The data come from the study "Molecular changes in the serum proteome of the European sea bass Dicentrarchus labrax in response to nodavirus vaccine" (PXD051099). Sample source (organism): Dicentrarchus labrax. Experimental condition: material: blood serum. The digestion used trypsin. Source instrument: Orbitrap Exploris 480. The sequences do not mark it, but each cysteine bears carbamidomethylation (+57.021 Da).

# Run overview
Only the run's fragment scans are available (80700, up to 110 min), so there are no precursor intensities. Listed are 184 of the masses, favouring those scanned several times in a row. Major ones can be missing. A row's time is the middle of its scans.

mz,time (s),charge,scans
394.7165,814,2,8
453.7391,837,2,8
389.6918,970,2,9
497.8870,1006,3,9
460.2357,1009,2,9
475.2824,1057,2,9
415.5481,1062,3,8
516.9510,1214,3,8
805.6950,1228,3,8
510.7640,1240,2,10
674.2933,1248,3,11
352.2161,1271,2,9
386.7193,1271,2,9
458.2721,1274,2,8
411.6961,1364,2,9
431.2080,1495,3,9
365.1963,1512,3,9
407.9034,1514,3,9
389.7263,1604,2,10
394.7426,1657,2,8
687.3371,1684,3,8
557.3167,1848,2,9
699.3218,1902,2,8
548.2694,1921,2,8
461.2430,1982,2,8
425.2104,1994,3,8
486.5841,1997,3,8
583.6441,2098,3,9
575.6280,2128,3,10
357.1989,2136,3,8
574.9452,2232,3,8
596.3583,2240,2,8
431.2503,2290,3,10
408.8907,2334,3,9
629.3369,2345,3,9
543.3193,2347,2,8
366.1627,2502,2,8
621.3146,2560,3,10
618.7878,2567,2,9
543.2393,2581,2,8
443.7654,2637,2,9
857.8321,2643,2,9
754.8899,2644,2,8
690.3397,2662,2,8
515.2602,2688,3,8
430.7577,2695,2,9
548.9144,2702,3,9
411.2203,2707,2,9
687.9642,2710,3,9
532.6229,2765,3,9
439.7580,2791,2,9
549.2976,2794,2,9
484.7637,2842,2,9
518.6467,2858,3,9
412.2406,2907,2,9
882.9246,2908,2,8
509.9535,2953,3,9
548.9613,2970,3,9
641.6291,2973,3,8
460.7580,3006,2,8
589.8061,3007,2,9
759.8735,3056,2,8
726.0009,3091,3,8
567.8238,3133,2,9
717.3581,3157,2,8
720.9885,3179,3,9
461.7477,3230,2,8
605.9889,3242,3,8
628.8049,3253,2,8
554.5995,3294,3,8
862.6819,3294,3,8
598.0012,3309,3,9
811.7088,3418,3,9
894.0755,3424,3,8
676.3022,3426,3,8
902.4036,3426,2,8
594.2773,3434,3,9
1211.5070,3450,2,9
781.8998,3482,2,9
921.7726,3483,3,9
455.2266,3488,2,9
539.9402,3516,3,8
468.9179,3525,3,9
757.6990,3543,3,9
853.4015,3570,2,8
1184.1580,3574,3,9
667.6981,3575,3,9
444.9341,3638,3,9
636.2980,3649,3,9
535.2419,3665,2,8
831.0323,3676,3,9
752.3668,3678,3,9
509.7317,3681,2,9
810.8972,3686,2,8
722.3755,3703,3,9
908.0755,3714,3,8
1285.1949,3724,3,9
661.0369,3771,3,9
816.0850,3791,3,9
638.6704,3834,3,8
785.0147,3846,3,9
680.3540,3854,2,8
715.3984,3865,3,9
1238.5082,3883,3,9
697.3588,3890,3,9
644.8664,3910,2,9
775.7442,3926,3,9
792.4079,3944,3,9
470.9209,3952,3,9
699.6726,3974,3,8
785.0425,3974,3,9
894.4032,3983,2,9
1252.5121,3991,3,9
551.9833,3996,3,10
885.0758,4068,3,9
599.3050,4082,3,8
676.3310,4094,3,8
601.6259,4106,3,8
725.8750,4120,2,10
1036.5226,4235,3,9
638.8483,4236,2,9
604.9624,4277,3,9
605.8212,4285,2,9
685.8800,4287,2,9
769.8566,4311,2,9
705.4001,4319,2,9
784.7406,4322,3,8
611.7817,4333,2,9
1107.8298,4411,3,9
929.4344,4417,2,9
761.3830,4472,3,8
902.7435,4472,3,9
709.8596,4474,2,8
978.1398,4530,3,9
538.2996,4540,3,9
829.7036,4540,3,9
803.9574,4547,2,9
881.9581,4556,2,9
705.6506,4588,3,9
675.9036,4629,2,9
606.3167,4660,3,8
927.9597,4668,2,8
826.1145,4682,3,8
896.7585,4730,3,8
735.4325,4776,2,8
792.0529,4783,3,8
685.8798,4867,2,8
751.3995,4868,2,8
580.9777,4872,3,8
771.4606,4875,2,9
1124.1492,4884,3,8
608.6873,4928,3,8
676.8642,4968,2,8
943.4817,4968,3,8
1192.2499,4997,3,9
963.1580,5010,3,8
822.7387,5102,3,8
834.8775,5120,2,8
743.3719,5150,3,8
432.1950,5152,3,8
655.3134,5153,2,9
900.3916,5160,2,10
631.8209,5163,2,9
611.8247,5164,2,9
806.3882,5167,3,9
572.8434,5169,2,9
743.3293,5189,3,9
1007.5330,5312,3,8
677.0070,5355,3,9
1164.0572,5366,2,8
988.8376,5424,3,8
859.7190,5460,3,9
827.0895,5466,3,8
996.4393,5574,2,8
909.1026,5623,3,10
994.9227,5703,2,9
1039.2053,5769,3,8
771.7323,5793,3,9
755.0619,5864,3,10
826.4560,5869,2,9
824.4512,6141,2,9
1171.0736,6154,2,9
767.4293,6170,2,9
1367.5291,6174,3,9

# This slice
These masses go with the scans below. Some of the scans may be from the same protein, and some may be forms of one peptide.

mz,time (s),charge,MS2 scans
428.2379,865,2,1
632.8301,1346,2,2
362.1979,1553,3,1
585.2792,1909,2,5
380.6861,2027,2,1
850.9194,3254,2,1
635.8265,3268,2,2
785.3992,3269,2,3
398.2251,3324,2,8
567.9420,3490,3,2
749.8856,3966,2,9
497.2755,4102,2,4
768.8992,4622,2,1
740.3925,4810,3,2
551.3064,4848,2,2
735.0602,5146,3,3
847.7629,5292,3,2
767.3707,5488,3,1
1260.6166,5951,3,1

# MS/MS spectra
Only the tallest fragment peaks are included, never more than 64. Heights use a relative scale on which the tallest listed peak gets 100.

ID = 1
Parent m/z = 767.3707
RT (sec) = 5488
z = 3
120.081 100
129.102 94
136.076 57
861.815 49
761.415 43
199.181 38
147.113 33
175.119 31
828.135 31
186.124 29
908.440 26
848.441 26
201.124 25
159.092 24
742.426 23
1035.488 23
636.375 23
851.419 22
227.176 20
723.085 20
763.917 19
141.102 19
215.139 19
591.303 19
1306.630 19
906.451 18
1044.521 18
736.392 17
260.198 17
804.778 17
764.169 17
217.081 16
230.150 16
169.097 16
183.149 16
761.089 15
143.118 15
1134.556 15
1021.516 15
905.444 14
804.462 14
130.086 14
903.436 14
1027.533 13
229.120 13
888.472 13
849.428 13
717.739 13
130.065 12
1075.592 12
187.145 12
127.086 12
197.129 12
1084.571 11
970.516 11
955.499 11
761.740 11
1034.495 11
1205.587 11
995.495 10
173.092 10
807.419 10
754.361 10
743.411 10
Peptide candidates:
  ELGITNAFADSADFSGISEEVK (tentative)
Peak labels:
120.081  Imm-F
129.102  y1-H2O
130.086  y1-NH3
147.113  y1
215.139  a2
591.303  y5
743.411  y7-H2O
761.415  y7
848.441  y8
995.495  y9

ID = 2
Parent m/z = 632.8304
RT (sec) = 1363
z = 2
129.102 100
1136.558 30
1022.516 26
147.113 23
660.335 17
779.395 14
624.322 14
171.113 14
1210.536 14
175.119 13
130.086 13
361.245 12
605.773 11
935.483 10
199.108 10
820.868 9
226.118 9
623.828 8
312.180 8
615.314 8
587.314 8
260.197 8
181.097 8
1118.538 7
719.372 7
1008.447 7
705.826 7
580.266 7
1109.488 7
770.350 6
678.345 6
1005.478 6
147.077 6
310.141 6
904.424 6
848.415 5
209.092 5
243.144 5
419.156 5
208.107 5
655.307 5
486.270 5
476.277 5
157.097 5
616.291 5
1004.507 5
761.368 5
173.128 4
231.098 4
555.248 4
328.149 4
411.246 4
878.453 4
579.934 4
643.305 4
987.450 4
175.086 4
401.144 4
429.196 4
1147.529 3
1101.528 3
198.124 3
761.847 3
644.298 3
Peptide candidates: unidentified

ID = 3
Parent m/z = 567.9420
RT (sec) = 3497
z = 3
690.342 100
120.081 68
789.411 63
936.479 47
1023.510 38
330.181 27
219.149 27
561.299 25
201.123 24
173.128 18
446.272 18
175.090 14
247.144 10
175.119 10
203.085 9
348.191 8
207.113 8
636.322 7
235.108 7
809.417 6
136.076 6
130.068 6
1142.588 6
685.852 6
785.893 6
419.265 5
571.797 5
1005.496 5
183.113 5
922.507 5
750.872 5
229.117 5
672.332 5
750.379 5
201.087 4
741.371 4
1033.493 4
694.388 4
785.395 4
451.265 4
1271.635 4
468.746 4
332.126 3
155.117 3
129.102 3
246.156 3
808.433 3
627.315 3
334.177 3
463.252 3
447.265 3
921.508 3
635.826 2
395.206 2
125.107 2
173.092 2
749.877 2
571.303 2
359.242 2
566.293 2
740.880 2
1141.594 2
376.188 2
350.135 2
Peptide candidates:
  MAEVEGYIN[Deamidated]KDYLR (confident)
Peak labels:
136.076  Imm-Y
175.090  a2
175.119  y1
203.085  b2
332.126  b3
451.265  y3
566.293  y4
571.797  y9++
627.315  y10-H2O++
636.322  y10++
685.852  y11++
694.388  y5
741.371  y12-H2O++
750.379  y12++
785.893  y13++
809.417  y6
922.507  y7
1142.588  y9
1271.635  y10

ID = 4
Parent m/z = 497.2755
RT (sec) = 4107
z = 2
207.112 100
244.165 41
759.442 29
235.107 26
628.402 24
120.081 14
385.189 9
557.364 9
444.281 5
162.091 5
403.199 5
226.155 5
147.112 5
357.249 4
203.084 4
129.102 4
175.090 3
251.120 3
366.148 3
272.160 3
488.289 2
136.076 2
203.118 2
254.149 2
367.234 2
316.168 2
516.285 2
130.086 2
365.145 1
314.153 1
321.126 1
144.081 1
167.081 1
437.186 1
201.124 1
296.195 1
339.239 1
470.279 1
Peptide candidates:
  SFMALSLPK (confident)
Peak labels:
120.081  Imm-F
129.102  y1-H2O
130.086  y1-NH3
147.112  y1
175.090  internal MA-CO
201.124  internal LS
203.084  internal MA
207.112  a2
226.155  y2-H2O
235.107  b2
244.165  y2
254.149  internal ALS-H2O
272.160  internal ALS
316.168  internal MAL
339.239  y3-H2O
357.249  y3
366.148  b3
403.199  internal MALS
437.186  b4
444.281  y4
557.364  y5
628.402  y6
759.442  y7

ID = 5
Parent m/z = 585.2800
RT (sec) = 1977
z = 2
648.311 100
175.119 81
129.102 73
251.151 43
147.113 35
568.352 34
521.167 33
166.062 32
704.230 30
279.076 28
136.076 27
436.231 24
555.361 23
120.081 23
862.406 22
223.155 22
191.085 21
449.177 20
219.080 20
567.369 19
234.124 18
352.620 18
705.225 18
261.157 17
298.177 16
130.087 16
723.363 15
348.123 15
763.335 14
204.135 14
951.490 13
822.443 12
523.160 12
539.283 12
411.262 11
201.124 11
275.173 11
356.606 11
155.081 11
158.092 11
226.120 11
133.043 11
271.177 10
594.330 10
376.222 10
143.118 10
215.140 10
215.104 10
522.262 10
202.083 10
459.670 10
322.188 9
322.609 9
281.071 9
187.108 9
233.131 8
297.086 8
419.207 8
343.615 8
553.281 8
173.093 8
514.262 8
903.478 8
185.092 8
Peptide candidates:
  M[Oxidation]AEVEGYINK (confident)
Peak labels:
129.102  y1-H2O
130.087  y1-NH3
136.076  Imm-Y
147.113  y1
155.081  b2-CH4SO
191.085  a2
219.080  b2
261.157  y2
348.123  b3
553.281  precursor-CH4SO++
594.330  y5
723.363  y6
822.443  y7
951.490  y8

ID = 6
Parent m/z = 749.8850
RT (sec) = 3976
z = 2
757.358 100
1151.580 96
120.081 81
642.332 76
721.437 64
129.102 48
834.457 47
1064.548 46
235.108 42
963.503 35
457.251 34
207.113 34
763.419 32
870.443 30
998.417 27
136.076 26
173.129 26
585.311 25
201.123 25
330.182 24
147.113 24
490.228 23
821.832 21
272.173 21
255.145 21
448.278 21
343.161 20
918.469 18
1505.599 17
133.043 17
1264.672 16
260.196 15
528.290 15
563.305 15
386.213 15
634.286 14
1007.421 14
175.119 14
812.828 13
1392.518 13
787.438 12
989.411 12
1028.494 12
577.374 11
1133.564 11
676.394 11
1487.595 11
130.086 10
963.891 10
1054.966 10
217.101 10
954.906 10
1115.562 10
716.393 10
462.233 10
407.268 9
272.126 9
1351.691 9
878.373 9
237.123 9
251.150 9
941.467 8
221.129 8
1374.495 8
Peptide candidates:
  FSISTEASLDSTLK (confident)
Peak labels:
120.081  Imm-F
129.102  y1-H2O
130.086  y1-NH3
147.113  y1
207.113  a2
217.101  b2-H2O
235.108  b2
260.196  y2
330.182  b3-H2O
448.278  y4
563.305  y5
676.394  y6
763.419  y7
834.457  y8
918.469  b9-H2O
963.503  y9
1064.548  y10
1133.564  y11-H2O
1151.580  y11
1264.672  y12
1351.691  y13

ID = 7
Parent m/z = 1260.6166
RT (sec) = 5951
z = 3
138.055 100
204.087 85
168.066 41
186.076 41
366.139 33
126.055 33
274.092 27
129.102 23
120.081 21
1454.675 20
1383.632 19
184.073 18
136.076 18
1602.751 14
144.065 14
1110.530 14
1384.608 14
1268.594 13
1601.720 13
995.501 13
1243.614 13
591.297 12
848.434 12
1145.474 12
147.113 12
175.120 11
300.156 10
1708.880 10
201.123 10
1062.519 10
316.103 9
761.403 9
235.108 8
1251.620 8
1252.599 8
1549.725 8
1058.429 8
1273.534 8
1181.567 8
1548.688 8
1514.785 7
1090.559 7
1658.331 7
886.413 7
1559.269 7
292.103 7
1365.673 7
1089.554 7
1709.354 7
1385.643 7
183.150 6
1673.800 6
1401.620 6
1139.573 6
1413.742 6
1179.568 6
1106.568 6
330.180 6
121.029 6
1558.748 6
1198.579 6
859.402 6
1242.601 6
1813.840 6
Peptide candidates:
  FSISTEASLDSTLKELGITNAFADSADFSGISEEVK (fairly confident)
Peak labels:
120.081  Imm-F
129.102  y1-H2O
147.113  y1
235.108  b2
330.180  b3-H2O
591.297  y5
761.403  y7
848.434  y8
995.501  y9
1110.530  y10
1181.567  y11
1268.594  y12
1383.632  y13
1454.675  y14
1601.720  y15

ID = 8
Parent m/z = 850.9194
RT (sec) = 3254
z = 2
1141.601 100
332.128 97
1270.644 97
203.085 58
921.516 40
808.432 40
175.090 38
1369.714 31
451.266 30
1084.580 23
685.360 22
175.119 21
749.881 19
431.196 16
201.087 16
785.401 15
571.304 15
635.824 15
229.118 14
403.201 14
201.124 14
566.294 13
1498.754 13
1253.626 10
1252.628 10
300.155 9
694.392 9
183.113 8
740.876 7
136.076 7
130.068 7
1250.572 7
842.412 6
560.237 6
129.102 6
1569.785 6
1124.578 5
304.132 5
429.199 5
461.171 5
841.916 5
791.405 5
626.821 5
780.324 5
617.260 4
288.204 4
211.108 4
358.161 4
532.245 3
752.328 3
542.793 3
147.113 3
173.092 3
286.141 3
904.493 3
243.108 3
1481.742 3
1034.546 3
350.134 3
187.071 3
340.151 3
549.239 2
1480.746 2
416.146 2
Relative to scan 3, the neutral mass is about 0.98 Da lighter. Shared peaks include scan 3's b2, b3, y1, y3, y4 and y5. Moved by the same mass, divided by the ion's charge: scan 3's y6 to 808.432, y7 to 921.516, y9 to 1141.601, y9++ to 571.304, y10 to 1270.644.
Peptide candidates:
  MAEVEGYINKDYLR (confident)
Peak labels:
136.076  Imm-Y
173.092  internal AE-CO
175.090  a2
175.119  y1
187.071  internal EG
201.087  internal AE
201.124  internal EV-CO
203.085  b2
211.108  internal EV-H2O
229.118  internal EV
286.141  internal VEG
288.204  y2
300.155  internal AEV
304.132  a3
332.128  b3
340.151  internal EVE-H2O
350.134  internal EGY
358.161  internal EVE
403.201  a4
429.199  internal AEVE
431.196  b4
451.266  y3
532.245  a5
542.793  y8++
560.237  b5
566.294  y4
571.304  y9++
617.260  b6
626.821  y10-H2O++
635.824  y10++
685.360  y11++
694.392  y5
740.876  y12-H2O++
749.881  y12++
752.328  a7
780.324  b7
785.401  y13++
791.405  y6-NH3
808.432  y6
841.916  precursor-H2O++
842.412  precursor-NH3++
904.493  y7-NH3
921.516  y7
1084.580  y8
1124.578  y9-NH3
1141.601  y9
1250.572  b11
1252.628  y10-H2O
1253.626  y10-NH3
1270.644  y10
1369.714  y11
1480.746  y12-H2O
1481.742  y12-NH3
1498.754  y12
1569.785  y13

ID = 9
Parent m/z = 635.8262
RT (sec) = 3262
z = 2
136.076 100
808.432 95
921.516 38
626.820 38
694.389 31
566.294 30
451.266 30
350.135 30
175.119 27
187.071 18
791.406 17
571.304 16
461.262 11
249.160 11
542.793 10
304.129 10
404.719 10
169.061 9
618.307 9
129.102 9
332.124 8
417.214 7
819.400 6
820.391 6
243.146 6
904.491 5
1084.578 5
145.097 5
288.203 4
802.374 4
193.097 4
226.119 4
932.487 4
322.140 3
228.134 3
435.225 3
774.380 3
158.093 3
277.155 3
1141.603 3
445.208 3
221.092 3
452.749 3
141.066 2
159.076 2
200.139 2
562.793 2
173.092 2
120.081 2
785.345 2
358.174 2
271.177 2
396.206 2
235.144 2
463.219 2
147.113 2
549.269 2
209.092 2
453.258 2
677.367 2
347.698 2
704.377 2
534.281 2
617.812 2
Compared with scan 8, this peptide measures about 430.19 Da lighter. Recurring here: that scan's y4, y5, y6, y7, y8, y8++, y9 and y9++. Shifted by that mass: scan 8's b6 to 187.071 (b2 here), b7 to 350.135 (b3 here), b11 to 820.391 (b7 here).
Peptide candidates:
  EGYINKDYLR (confident)
Peak labels:
136.076  Imm-Y
158.093  y1-NH3
159.076  a2
169.061  b2-H2O
175.119  y1
187.071  b2
193.097  internal GY-CO
200.139  internal IN-CO
221.092  internal GY
228.134  internal IN
243.146  internal NK
249.160  internal YI-CO
271.177  y2-NH3
277.155  internal YI
288.203  y2
322.140  a3
332.124  b3-H2O
347.698  y5++
350.135  b3
358.174  internal NKD
396.206  y6-NH3++
404.719  y6++
435.225  a4
445.208  b4-H2O
451.266  y3
452.749  y7-NH3++
461.262  y7++
463.219  b4
534.281  y8-NH3++
542.793  y8++
549.269  y4-NH3
562.793  y9-NH3++
566.294  y4
571.304  y9++
626.820  precursor-H2O++
677.367  y5-NH3
694.389  y5
791.406  y6-NH3
802.374  b7-H2O
808.432  y6
820.391  b7
904.491  y7-NH3
921.516  y7
1084.578  y8
1141.603  y9

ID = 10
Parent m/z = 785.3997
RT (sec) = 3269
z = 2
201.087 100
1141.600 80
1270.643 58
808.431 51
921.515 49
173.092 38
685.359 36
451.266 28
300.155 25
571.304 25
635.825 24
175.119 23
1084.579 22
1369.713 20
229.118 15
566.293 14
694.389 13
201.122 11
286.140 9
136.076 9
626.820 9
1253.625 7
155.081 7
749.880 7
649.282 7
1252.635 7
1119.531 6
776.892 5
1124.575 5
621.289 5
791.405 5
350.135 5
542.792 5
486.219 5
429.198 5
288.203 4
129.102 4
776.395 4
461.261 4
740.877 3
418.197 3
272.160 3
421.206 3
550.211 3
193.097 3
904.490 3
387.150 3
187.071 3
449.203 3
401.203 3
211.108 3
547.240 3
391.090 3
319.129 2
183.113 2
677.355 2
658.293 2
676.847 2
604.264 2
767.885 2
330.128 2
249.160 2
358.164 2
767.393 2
Compared with scan 8, this peptide measures about 131.04 Da lighter. Recurring here: scan 8's y8++, y9, y9++, y10, y10++, y11, y11++ and y12++. Shifted by that mass: that scan's b3 to 201.087 (b2 here), b4 to 300.155 (b3 here), b5 to 429.198 (b4 here), b6 to 486.219 (b5 here), b7 to 649.282 (b6 here).
Peptide candidates:
  AEVEGYINKDYLR (confident)
Peak labels:
136.076  Imm-Y
173.092  a2
175.119  y1
187.071  internal EG
201.087  b2
201.122  internal EV-CO
211.108  internal EV-H2O
229.118  internal EV
272.160  a3
286.140  internal VEG
288.203  y2
300.155  b3
350.135  internal EGY
358.164  internal EVE
401.203  a4
429.198  b4
449.203  internal VEGY
451.266  y3
461.261  y7++
486.219  b5
542.792  y8++
566.293  y4
571.304  y9++
621.289  a6
626.820  y10-H2O++
635.825  y10++
649.282  b6
676.847  y11-NH3++
677.355  y5-NH3
685.359  y11++
694.389  y5
740.877  y12-H2O++
749.880  y12++
776.395  precursor-H2O++
776.892  precursor-NH3++
791.405  y6-NH3
808.431  y6
904.490  y7-NH3
921.515  y7
1084.579  y8
1119.531  b10
1124.575  y9-NH3
1141.600  y9
1252.635  y10-H2O
1253.625  y10-NH3
1270.643  y10
1369.713  y11

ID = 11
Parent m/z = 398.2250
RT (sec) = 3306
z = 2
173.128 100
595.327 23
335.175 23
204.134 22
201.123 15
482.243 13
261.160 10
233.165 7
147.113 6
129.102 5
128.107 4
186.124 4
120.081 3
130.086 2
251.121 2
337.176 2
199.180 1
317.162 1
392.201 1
Peptide candidates:
  SILFMGK (confident)
Peak labels:
120.081  Imm-F
129.102  y1-H2O
130.086  y1-NH3
147.113  y1
173.128  a2
186.124  y2-H2O
201.123  b2
204.134  y2
233.165  internal LF-CO
261.160  internal LF
317.162  y3-H2O
335.175  y3
392.201  internal LFM
482.243  y4
595.327  y5

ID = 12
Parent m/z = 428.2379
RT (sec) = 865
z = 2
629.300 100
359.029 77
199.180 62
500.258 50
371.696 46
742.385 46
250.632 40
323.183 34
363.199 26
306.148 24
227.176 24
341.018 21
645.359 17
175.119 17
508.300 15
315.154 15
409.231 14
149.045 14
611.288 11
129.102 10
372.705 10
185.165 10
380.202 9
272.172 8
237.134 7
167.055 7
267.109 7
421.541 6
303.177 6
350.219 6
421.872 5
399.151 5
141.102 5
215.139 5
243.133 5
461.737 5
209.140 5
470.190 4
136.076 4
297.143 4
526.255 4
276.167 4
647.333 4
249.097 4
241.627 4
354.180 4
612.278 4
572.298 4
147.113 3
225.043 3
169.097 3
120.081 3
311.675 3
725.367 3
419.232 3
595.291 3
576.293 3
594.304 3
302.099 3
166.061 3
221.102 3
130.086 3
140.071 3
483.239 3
Peptide candidates:
  ILEHSTR (confident)
Peak labels:
175.119  y1
199.180  a2
215.139  internal LE-CO
227.176  b2
241.627  y4-H2O++
243.133  internal LE
249.097  internal EH-H2O
250.632  y4++
267.109  internal EH
276.167  y2
306.148  y5-H2O++
315.154  y5++
363.199  y3
371.696  y6++
419.232  precursor-H2O++
500.258  y4
611.288  y5-H2O
612.278  y5-NH3
629.300  y5
742.385  y6

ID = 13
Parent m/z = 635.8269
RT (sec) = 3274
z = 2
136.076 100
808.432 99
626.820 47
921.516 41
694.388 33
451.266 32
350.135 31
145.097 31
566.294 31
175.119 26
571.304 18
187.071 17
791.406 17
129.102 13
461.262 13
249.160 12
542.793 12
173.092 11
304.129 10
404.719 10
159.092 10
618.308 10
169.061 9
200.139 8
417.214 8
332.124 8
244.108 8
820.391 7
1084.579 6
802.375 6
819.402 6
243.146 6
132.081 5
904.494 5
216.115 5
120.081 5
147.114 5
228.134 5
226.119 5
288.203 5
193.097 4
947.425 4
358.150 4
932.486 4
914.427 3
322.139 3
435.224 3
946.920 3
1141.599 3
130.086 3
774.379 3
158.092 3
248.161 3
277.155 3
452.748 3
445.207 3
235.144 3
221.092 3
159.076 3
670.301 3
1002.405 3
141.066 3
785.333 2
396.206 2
Same precursor as scan 9 and at about the same time. The peaks in common include scan 9's y6, y6++, y7, y7++, y8, y8++, y9 and y9++.
Peptide candidates:
  EGYINKDYLR (confident)
Peak labels:
136.076  Imm-Y
158.092  y1-NH3
159.076  a2
169.061  b2-H2O
175.119  y1
187.071  b2
193.097  internal GY-CO
200.139  internal IN-CO
221.092  internal GY
228.134  internal IN
243.146  internal NK
249.160  internal YI-CO
277.155  internal YI
288.203  y2
322.139  a3
332.124  b3-H2O
350.135  b3
396.206  y6-NH3++
404.719  y6++
445.207  b4-H2O
451.266  y3
452.748  y7-NH3++
461.262  y7++
542.793  y8++
566.294  y4
571.304  y9++
626.820  precursor-H2O++
694.388  y5
791.406  y6-NH3
802.375  b7-H2O
808.432  y6
820.391  b7
904.494  y7-NH3
921.516  y7
1084.579  y8
1141.599  y9

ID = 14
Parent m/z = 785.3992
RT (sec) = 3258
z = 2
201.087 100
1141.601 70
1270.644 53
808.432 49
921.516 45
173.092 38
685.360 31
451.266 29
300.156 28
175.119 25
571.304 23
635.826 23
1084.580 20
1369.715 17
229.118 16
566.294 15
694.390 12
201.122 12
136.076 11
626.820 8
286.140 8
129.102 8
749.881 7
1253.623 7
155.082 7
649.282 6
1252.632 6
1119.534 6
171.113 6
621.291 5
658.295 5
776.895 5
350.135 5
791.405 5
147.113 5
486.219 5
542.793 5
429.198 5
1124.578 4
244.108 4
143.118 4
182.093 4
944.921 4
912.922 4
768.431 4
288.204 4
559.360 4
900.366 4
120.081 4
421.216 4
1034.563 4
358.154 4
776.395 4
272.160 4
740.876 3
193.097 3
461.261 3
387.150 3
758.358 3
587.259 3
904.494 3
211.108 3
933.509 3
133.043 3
The same precursor as scan 10 and at about the same time. Shared peaks include that scan's y8++, y9, y9++, y10, y10++, y11, y11++ and y12++.
Peptide candidates:
  AEVEGYINKDYLR (confident)
Peak labels:
136.076  Imm-Y
173.092  a2
175.119  y1
201.087  b2
201.122  internal EV-CO
211.108  internal EV-H2O
229.118  internal EV
272.160  a3
286.140  internal VEG
288.204  y2
300.156  b3
350.135  internal EGY
429.198  b4
451.266  y3
461.261  y7++
486.219  b5
542.793  y8++
566.294  y4
571.304  y9++
621.291  a6
626.820  y10-H2O++
635.826  y10++
649.282  b6
685.360  y11++
694.390  y5
740.876  y12-H2O++
749.881  y12++
776.395  precursor-H2O++
776.895  precursor-H2O++ M+1
791.405  y6-NH3
808.432  y6
904.494  y7-NH3
921.516  y7
1084.580  y8
1119.534  b10
1124.578  y9-NH3
1141.601  y9
1252.632  y10-H2O
1253.623  y10-NH3
1270.644  y10
1369.715  y11

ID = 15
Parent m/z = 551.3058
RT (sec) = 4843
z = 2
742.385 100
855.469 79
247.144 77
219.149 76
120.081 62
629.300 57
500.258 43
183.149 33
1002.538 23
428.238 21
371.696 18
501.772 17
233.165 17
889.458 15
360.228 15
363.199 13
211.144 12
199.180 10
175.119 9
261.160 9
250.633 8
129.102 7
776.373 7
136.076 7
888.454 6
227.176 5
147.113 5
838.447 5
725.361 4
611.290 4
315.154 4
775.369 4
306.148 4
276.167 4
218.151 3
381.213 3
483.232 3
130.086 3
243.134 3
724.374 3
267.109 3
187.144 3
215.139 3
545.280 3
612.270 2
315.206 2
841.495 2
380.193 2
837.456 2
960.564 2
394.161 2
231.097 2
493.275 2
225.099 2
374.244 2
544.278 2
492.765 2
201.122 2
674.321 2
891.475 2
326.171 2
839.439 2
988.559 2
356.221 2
Relative to scan 12, this peptide measures about 246.14 Da heavier. Shared peaks include scan 12's y2, y3, y4, y4++, y5, y5++, y6 and y6++.
Peptide candidates:
  VFILEHSTR (confident)
Peak labels:
120.081  Imm-F
175.119  y1
199.180  internal IL-CO
215.139  internal LE-CO
219.149  a2
225.099  internal HS
227.176  internal IL
233.165  internal FI-CO
243.134  internal LE
247.144  b2
250.633  y4++
261.160  internal FI
267.109  internal EH
276.167  y2
306.148  y5-H2O++
315.154  y5++
356.221  internal ILE
360.228  b3
363.199  y3
371.696  y6++
374.244  internal FIL
380.193  internal LEH
428.238  y7++
483.232  y4-NH3
492.765  y8-H2O++
493.275  internal ILEH
500.258  y4
501.772  y8++
611.290  y5-H2O
612.270  y5-NH3
629.300  y5
724.374  y6-H2O
725.361  y6-NH3
742.385  y6
837.456  y7-H2O
838.447  y7-NH3
855.469  y7
1002.538  y8

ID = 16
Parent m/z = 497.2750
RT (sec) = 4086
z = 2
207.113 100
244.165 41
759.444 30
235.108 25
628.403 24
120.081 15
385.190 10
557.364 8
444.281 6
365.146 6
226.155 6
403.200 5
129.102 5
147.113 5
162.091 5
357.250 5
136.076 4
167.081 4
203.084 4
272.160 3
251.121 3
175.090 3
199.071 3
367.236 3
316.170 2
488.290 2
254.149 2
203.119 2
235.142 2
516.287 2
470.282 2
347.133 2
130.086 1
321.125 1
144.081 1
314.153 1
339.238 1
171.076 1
The same precursor as scan 4 and at about the same time. Shared peaks include that scan's b2, y1, y2, y3, y4, y5, y6 and y7.
Peptide candidates:
  SFMALSLPK (confident)
Peak labels:
120.081  Imm-F
129.102  y1-H2O
130.086  y1-NH3
147.113  y1
175.090  internal MA-CO
203.084  internal MA
207.113  a2
226.155  y2-H2O
235.108  b2
244.165  y2
254.149  internal ALS-H2O
272.160  internal ALS
316.170  internal MAL
339.238  y3-H2O
357.250  y3
403.200  internal MALS
444.281  y4
557.364  y5
628.403  y6
759.444  y7

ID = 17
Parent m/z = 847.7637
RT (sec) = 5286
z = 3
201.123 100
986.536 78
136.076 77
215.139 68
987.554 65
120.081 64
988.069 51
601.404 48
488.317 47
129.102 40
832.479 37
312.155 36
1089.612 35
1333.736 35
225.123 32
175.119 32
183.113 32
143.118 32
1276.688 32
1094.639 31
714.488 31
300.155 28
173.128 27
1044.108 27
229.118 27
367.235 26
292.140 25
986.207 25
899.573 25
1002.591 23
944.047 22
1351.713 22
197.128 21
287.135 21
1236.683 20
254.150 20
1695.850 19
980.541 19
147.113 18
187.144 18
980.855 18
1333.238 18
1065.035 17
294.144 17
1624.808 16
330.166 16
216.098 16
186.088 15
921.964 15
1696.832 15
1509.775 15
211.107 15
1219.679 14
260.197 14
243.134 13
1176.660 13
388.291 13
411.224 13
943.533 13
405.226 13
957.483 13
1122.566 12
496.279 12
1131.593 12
Peptide candidates:
  ELGITNAFADSADFSGISEEVKLK (confident)
Peak labels:
120.081  Imm-F
129.102  y1-H2O
147.113  y1
215.139  a2
225.123  b2-H2O
243.134  b2
260.197  y2
287.135  internal TNA
300.155  b3
312.155  internal ISE-H2O
330.166  internal ISE
388.291  y3
496.279  b5-H2O
832.479  y7
921.964  y17++
957.483  y18++
1002.591  y9
1065.035  y20++
1089.612  y10
1236.683  y11
1351.713  y12
1509.775  y14
1624.808  y15
1695.850  y16

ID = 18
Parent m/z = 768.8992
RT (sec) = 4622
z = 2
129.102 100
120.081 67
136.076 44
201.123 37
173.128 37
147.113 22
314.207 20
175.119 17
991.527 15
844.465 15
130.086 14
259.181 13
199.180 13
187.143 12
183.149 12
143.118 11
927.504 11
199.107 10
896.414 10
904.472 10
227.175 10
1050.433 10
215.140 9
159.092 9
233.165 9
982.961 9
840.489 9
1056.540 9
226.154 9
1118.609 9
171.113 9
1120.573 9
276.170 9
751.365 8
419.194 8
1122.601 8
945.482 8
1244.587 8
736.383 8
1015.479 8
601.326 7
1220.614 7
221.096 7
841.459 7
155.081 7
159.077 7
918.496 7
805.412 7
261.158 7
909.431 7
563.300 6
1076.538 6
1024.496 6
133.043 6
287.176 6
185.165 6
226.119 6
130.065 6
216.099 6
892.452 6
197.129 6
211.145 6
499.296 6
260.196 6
Against scan 11, this peptide measures about 741.35 Da heavier. Recurring here: scan 11's b2. Shifted by that mass: that scan's y2 to 945.482 (y9 here), y3 to 1076.538 (y10 here).
Peptide candidates:
  SILFMGKINNPTAM (fairly confident)
Peak labels:
120.081  Imm-F
173.128  a2
201.123  b2
221.096  y2
314.207  b3
419.194  y4
945.482  y9
1076.538  y10
1118.609  b10

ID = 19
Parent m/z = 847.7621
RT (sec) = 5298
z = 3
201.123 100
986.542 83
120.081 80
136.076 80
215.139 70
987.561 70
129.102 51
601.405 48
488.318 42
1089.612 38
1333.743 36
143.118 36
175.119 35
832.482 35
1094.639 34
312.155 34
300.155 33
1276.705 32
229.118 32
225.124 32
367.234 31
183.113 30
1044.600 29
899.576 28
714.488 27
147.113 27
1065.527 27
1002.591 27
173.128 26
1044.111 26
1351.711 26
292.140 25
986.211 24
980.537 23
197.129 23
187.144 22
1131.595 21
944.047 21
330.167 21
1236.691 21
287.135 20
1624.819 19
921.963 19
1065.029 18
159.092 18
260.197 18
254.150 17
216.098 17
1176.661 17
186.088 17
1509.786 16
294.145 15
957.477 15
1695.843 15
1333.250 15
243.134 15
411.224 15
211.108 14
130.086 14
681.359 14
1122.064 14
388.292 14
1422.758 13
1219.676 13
Same precursor as scan 17 and at about the same time. Shared peaks include that scan's y11, y12, y14, y15, y16, y17++, y18++ and y20++.
Peptide candidates:
  ELGITNAFADSADFSGISEEVKLK (confident)
Peak labels:
120.081  Imm-F
129.102  y1-H2O
130.086  y1-NH3
147.113  y1
215.139  a2
225.124  b2-H2O
243.134  b2
260.197  y2
287.135  internal TNA
300.155  b3
312.155  internal ISE-H2O
330.167  internal ISE
388.292  y3
681.359  b7-H2O
832.482  y7
921.963  y17++
957.477  y18++
1002.591  y9
1065.029  y20++
1065.527  y20++ M+1
1089.612  y10
1219.676  y11-NH3
1236.691  y11
1351.711  y12
1422.758  y13
1509.786  y14
1624.819  y15
1695.843  y16

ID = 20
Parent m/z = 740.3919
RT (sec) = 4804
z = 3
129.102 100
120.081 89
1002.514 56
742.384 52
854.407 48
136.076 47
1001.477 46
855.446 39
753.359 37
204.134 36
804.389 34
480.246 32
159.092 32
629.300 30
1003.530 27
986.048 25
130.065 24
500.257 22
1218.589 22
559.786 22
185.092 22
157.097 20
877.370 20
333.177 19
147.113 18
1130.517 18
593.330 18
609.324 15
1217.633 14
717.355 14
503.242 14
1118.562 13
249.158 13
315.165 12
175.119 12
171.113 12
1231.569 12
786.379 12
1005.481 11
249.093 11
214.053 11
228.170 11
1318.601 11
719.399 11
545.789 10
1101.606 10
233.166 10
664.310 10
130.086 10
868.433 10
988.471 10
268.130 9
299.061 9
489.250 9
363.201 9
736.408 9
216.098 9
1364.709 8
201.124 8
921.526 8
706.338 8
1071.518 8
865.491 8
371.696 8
Against scan 15, the neutral mass is about 1117.56 Da heavier. The peaks in common include that scan's y1, y3, y4, y5, y6 and y6++. Moved by the same mass: scan 15's b2 to 1364.709 (b11 here).
Peptide candidates:
  TM[Oxidation]ELNRPFLVFILEHSTR (confident)
Peak labels:
120.081  Imm-F
175.119  y1
185.092  b2-CH4SO
249.093  b2
363.201  y3
371.696  y6++
500.257  y4
503.242  b8++
559.786  b9++
609.324  b10++
629.300  y5
742.384  y6
921.526  y15++
986.048  y16++
1005.481  b8
1101.606  y9
1118.562  b9
1217.633  b10
1364.709  b11
Probable co-eluting peptide: VKSSEWSPSTEFTCLFEGK (3+, m/z 740.35): y1 147.113, y2 204.134, b2 228.170, y3 333.177, y4 480.246, y5 593.330, b6 717.355, y6 753.359, b7 804.389, y7 854.407, b9 988.471, y8 1001.477, y9 1130.517, y10 1231.569, y11 1318.601

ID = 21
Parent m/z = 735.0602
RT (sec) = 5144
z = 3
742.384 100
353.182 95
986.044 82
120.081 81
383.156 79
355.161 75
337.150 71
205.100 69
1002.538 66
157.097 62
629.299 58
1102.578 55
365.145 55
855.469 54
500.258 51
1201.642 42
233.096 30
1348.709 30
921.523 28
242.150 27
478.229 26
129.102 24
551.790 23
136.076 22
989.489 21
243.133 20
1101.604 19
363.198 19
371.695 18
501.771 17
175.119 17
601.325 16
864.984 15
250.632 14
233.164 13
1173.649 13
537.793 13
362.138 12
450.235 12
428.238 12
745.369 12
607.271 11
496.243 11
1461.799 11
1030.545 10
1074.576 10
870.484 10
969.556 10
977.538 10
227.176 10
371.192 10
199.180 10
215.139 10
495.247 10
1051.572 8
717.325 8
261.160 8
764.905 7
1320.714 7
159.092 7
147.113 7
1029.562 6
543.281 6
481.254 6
Against scan 20, this peptide measures about 16.00 Da lighter. Recurring here: that scan's y3, y4, y5, y6, y6++, y9, y15++ and y16++. Shifted by that mass, divided by the ion's charge: that scan's b2 to 233.096, b8 to 989.489, b8++ to 495.247, b9 to 1102.578, b9++ to 551.790.
Peptide candidates:
  TMELNRPFLVFILEHSTR (confident)
Peak labels:
120.081  Imm-F
175.119  y1
199.180  internal IL-CO
205.100  a2
215.139  internal EL-CO
227.176  internal IL
233.096  b2
233.164  internal FL-CO
243.133  internal EL
250.632  y4++
261.160  internal FL
362.138  b3
363.198  y3
371.695  y6++
428.238  y7++
495.247  b8++
500.258  y4
501.771  y8++
543.281  b9-NH3++
551.790  b9++
601.325  b10++
629.299  y5
742.384  y6
745.369  b6
855.469  y7
864.984  y14++
921.523  y15++
977.538  y16-NH3++
986.044  y16++
989.489  b8
1002.538  y8
1051.572  y17++
1074.576  a9
1101.604  y9
1102.578  b9
1173.649  a10
1201.642  b10
1320.714  a11
1348.709  b11
1461.799  b12

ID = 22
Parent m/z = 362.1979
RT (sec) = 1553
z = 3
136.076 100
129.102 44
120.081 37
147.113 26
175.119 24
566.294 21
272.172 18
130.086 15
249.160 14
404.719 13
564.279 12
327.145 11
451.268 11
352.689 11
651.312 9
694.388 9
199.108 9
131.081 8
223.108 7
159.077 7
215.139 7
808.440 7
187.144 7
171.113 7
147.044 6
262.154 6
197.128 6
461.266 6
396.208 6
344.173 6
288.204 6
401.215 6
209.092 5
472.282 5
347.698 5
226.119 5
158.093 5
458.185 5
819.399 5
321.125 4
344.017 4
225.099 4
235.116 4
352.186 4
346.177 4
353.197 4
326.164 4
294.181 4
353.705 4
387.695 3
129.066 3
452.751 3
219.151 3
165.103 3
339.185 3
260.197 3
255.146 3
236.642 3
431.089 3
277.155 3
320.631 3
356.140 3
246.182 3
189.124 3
Against scan 9, the neutral mass is about 186.07 Da lighter. The peaks in common include that scan's y2, y3, y4, y5, y5++, y6, y6++ and y7++. Shifted by that mass: that scan's b4 to 277.155 (b2 here).
Peptide candidates:
  YINKDYLR (confident)
Peak labels:
136.076  Imm-Y
158.093  y1-NH3
175.119  y1
249.160  a2
277.155  b2
288.204  y2
339.185  y5-NH3++
347.698  y5++
396.208  y6-NH3++
404.719  y6++
451.268  y3
452.751  y7-NH3++
461.266  y7++
566.294  y4
694.388  y5
808.440  y6

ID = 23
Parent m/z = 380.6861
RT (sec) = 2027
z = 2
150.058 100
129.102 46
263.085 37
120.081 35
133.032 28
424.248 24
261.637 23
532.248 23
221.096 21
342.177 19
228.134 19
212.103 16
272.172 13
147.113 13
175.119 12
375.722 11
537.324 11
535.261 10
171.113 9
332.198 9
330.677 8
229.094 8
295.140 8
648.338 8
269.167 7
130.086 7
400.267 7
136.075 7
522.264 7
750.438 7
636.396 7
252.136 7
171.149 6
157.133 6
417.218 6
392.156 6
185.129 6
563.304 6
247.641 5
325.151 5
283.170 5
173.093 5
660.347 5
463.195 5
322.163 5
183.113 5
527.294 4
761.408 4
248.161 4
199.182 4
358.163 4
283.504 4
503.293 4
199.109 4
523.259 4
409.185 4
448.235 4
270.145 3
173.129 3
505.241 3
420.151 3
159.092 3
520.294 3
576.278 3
Peptide candidates:
  INNPTAM (doubtful)
Peak labels:
150.058  y1
221.096  y2
228.134  b2
252.136  internal PTA-H2O
270.145  internal PTA
325.151  b3-NH3
342.177  b3
522.264  b5-H2O
523.259  b5-NH3

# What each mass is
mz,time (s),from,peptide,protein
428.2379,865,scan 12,ILEHSTR,Serpin domain-containing protein (A0A8C4H2Q1)
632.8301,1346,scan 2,unassigned,-
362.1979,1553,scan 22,YINKDYLR,Serpin domain-containing protein (A0A8C4H2Q1)
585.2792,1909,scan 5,M[Oxidation]AEVEGYINK,Serpin domain-containing protein (A0A8C4H2Q1)
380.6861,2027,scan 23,INNPTAM (only a guess),"Serpin domain-containing protein (A0A8C4H2Q1), if the peptide is right"
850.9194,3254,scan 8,MAEVEGYINKDYLR,Serpin domain-containing protein (A0A8C4H2Q1)
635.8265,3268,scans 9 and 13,EGYINKDYLR,Serpin domain-containing protein (A0A8C4H2Q1)
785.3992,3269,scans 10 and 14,AEVEGYINKDYLR,Serpin domain-containing protein (A0A8C4H2Q1)
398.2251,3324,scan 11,SILFMGK,Serpin domain-containing protein (A0A8C4H2Q1)
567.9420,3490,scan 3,MAEVEGYIN[Deamidated]KDYLR,Serpin domain-containing protein (A0A8C4H2Q1)
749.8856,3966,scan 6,FSISTEASLDSTLK,Serpin domain-containing protein (A0A8C4H2Q1)
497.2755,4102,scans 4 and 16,SFMALSLPK,Serpin domain-containing protein (A0A8C4H2Q1)
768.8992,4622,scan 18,SILFMGKINNPTAM,Serpin domain-containing protein (A0A8C4H2Q1)
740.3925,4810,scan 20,TM[Oxidation]ELNRPFLVFILEHSTR,Serpin domain-containing protein (A0A8C4H2Q1)
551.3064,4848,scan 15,VFILEHSTR,Serpin domain-containing protein (A0A8C4H2Q1)
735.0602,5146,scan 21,TMELNRPFLVFILEHSTR,Serpin domain-containing protein (A0A8C4H2Q1)
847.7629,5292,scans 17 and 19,ELGITNAFADSADFSGISEEVKLK,Serpin domain-containing protein (A0A8C4H2Q1)
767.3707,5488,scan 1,ELGITNAFADSADFSGISEEVK (uncertain),"Serpin domain-containing protein (A0A8C4H2Q1), if the peptide is right"
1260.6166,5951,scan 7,FSISTEASLDSTLKELGITNAFADSADFSGISEEVK,Serpin domain-containing protein (A0A8C4H2Q1)

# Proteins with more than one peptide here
- Scans 3, 4, 5, 6, 7, 8, 9, 10, 11, 12, 13, 14, 15, 16, 17, 18, 19, 20, 21 and 22: 14 peptides of Serpin domain-containing protein (LOC127368456, A0A8C4H2Q1). These scans cover residues 277-290, 299-345 and 380-411 of its 411 residues. Scans 1 and 23 may belong here too.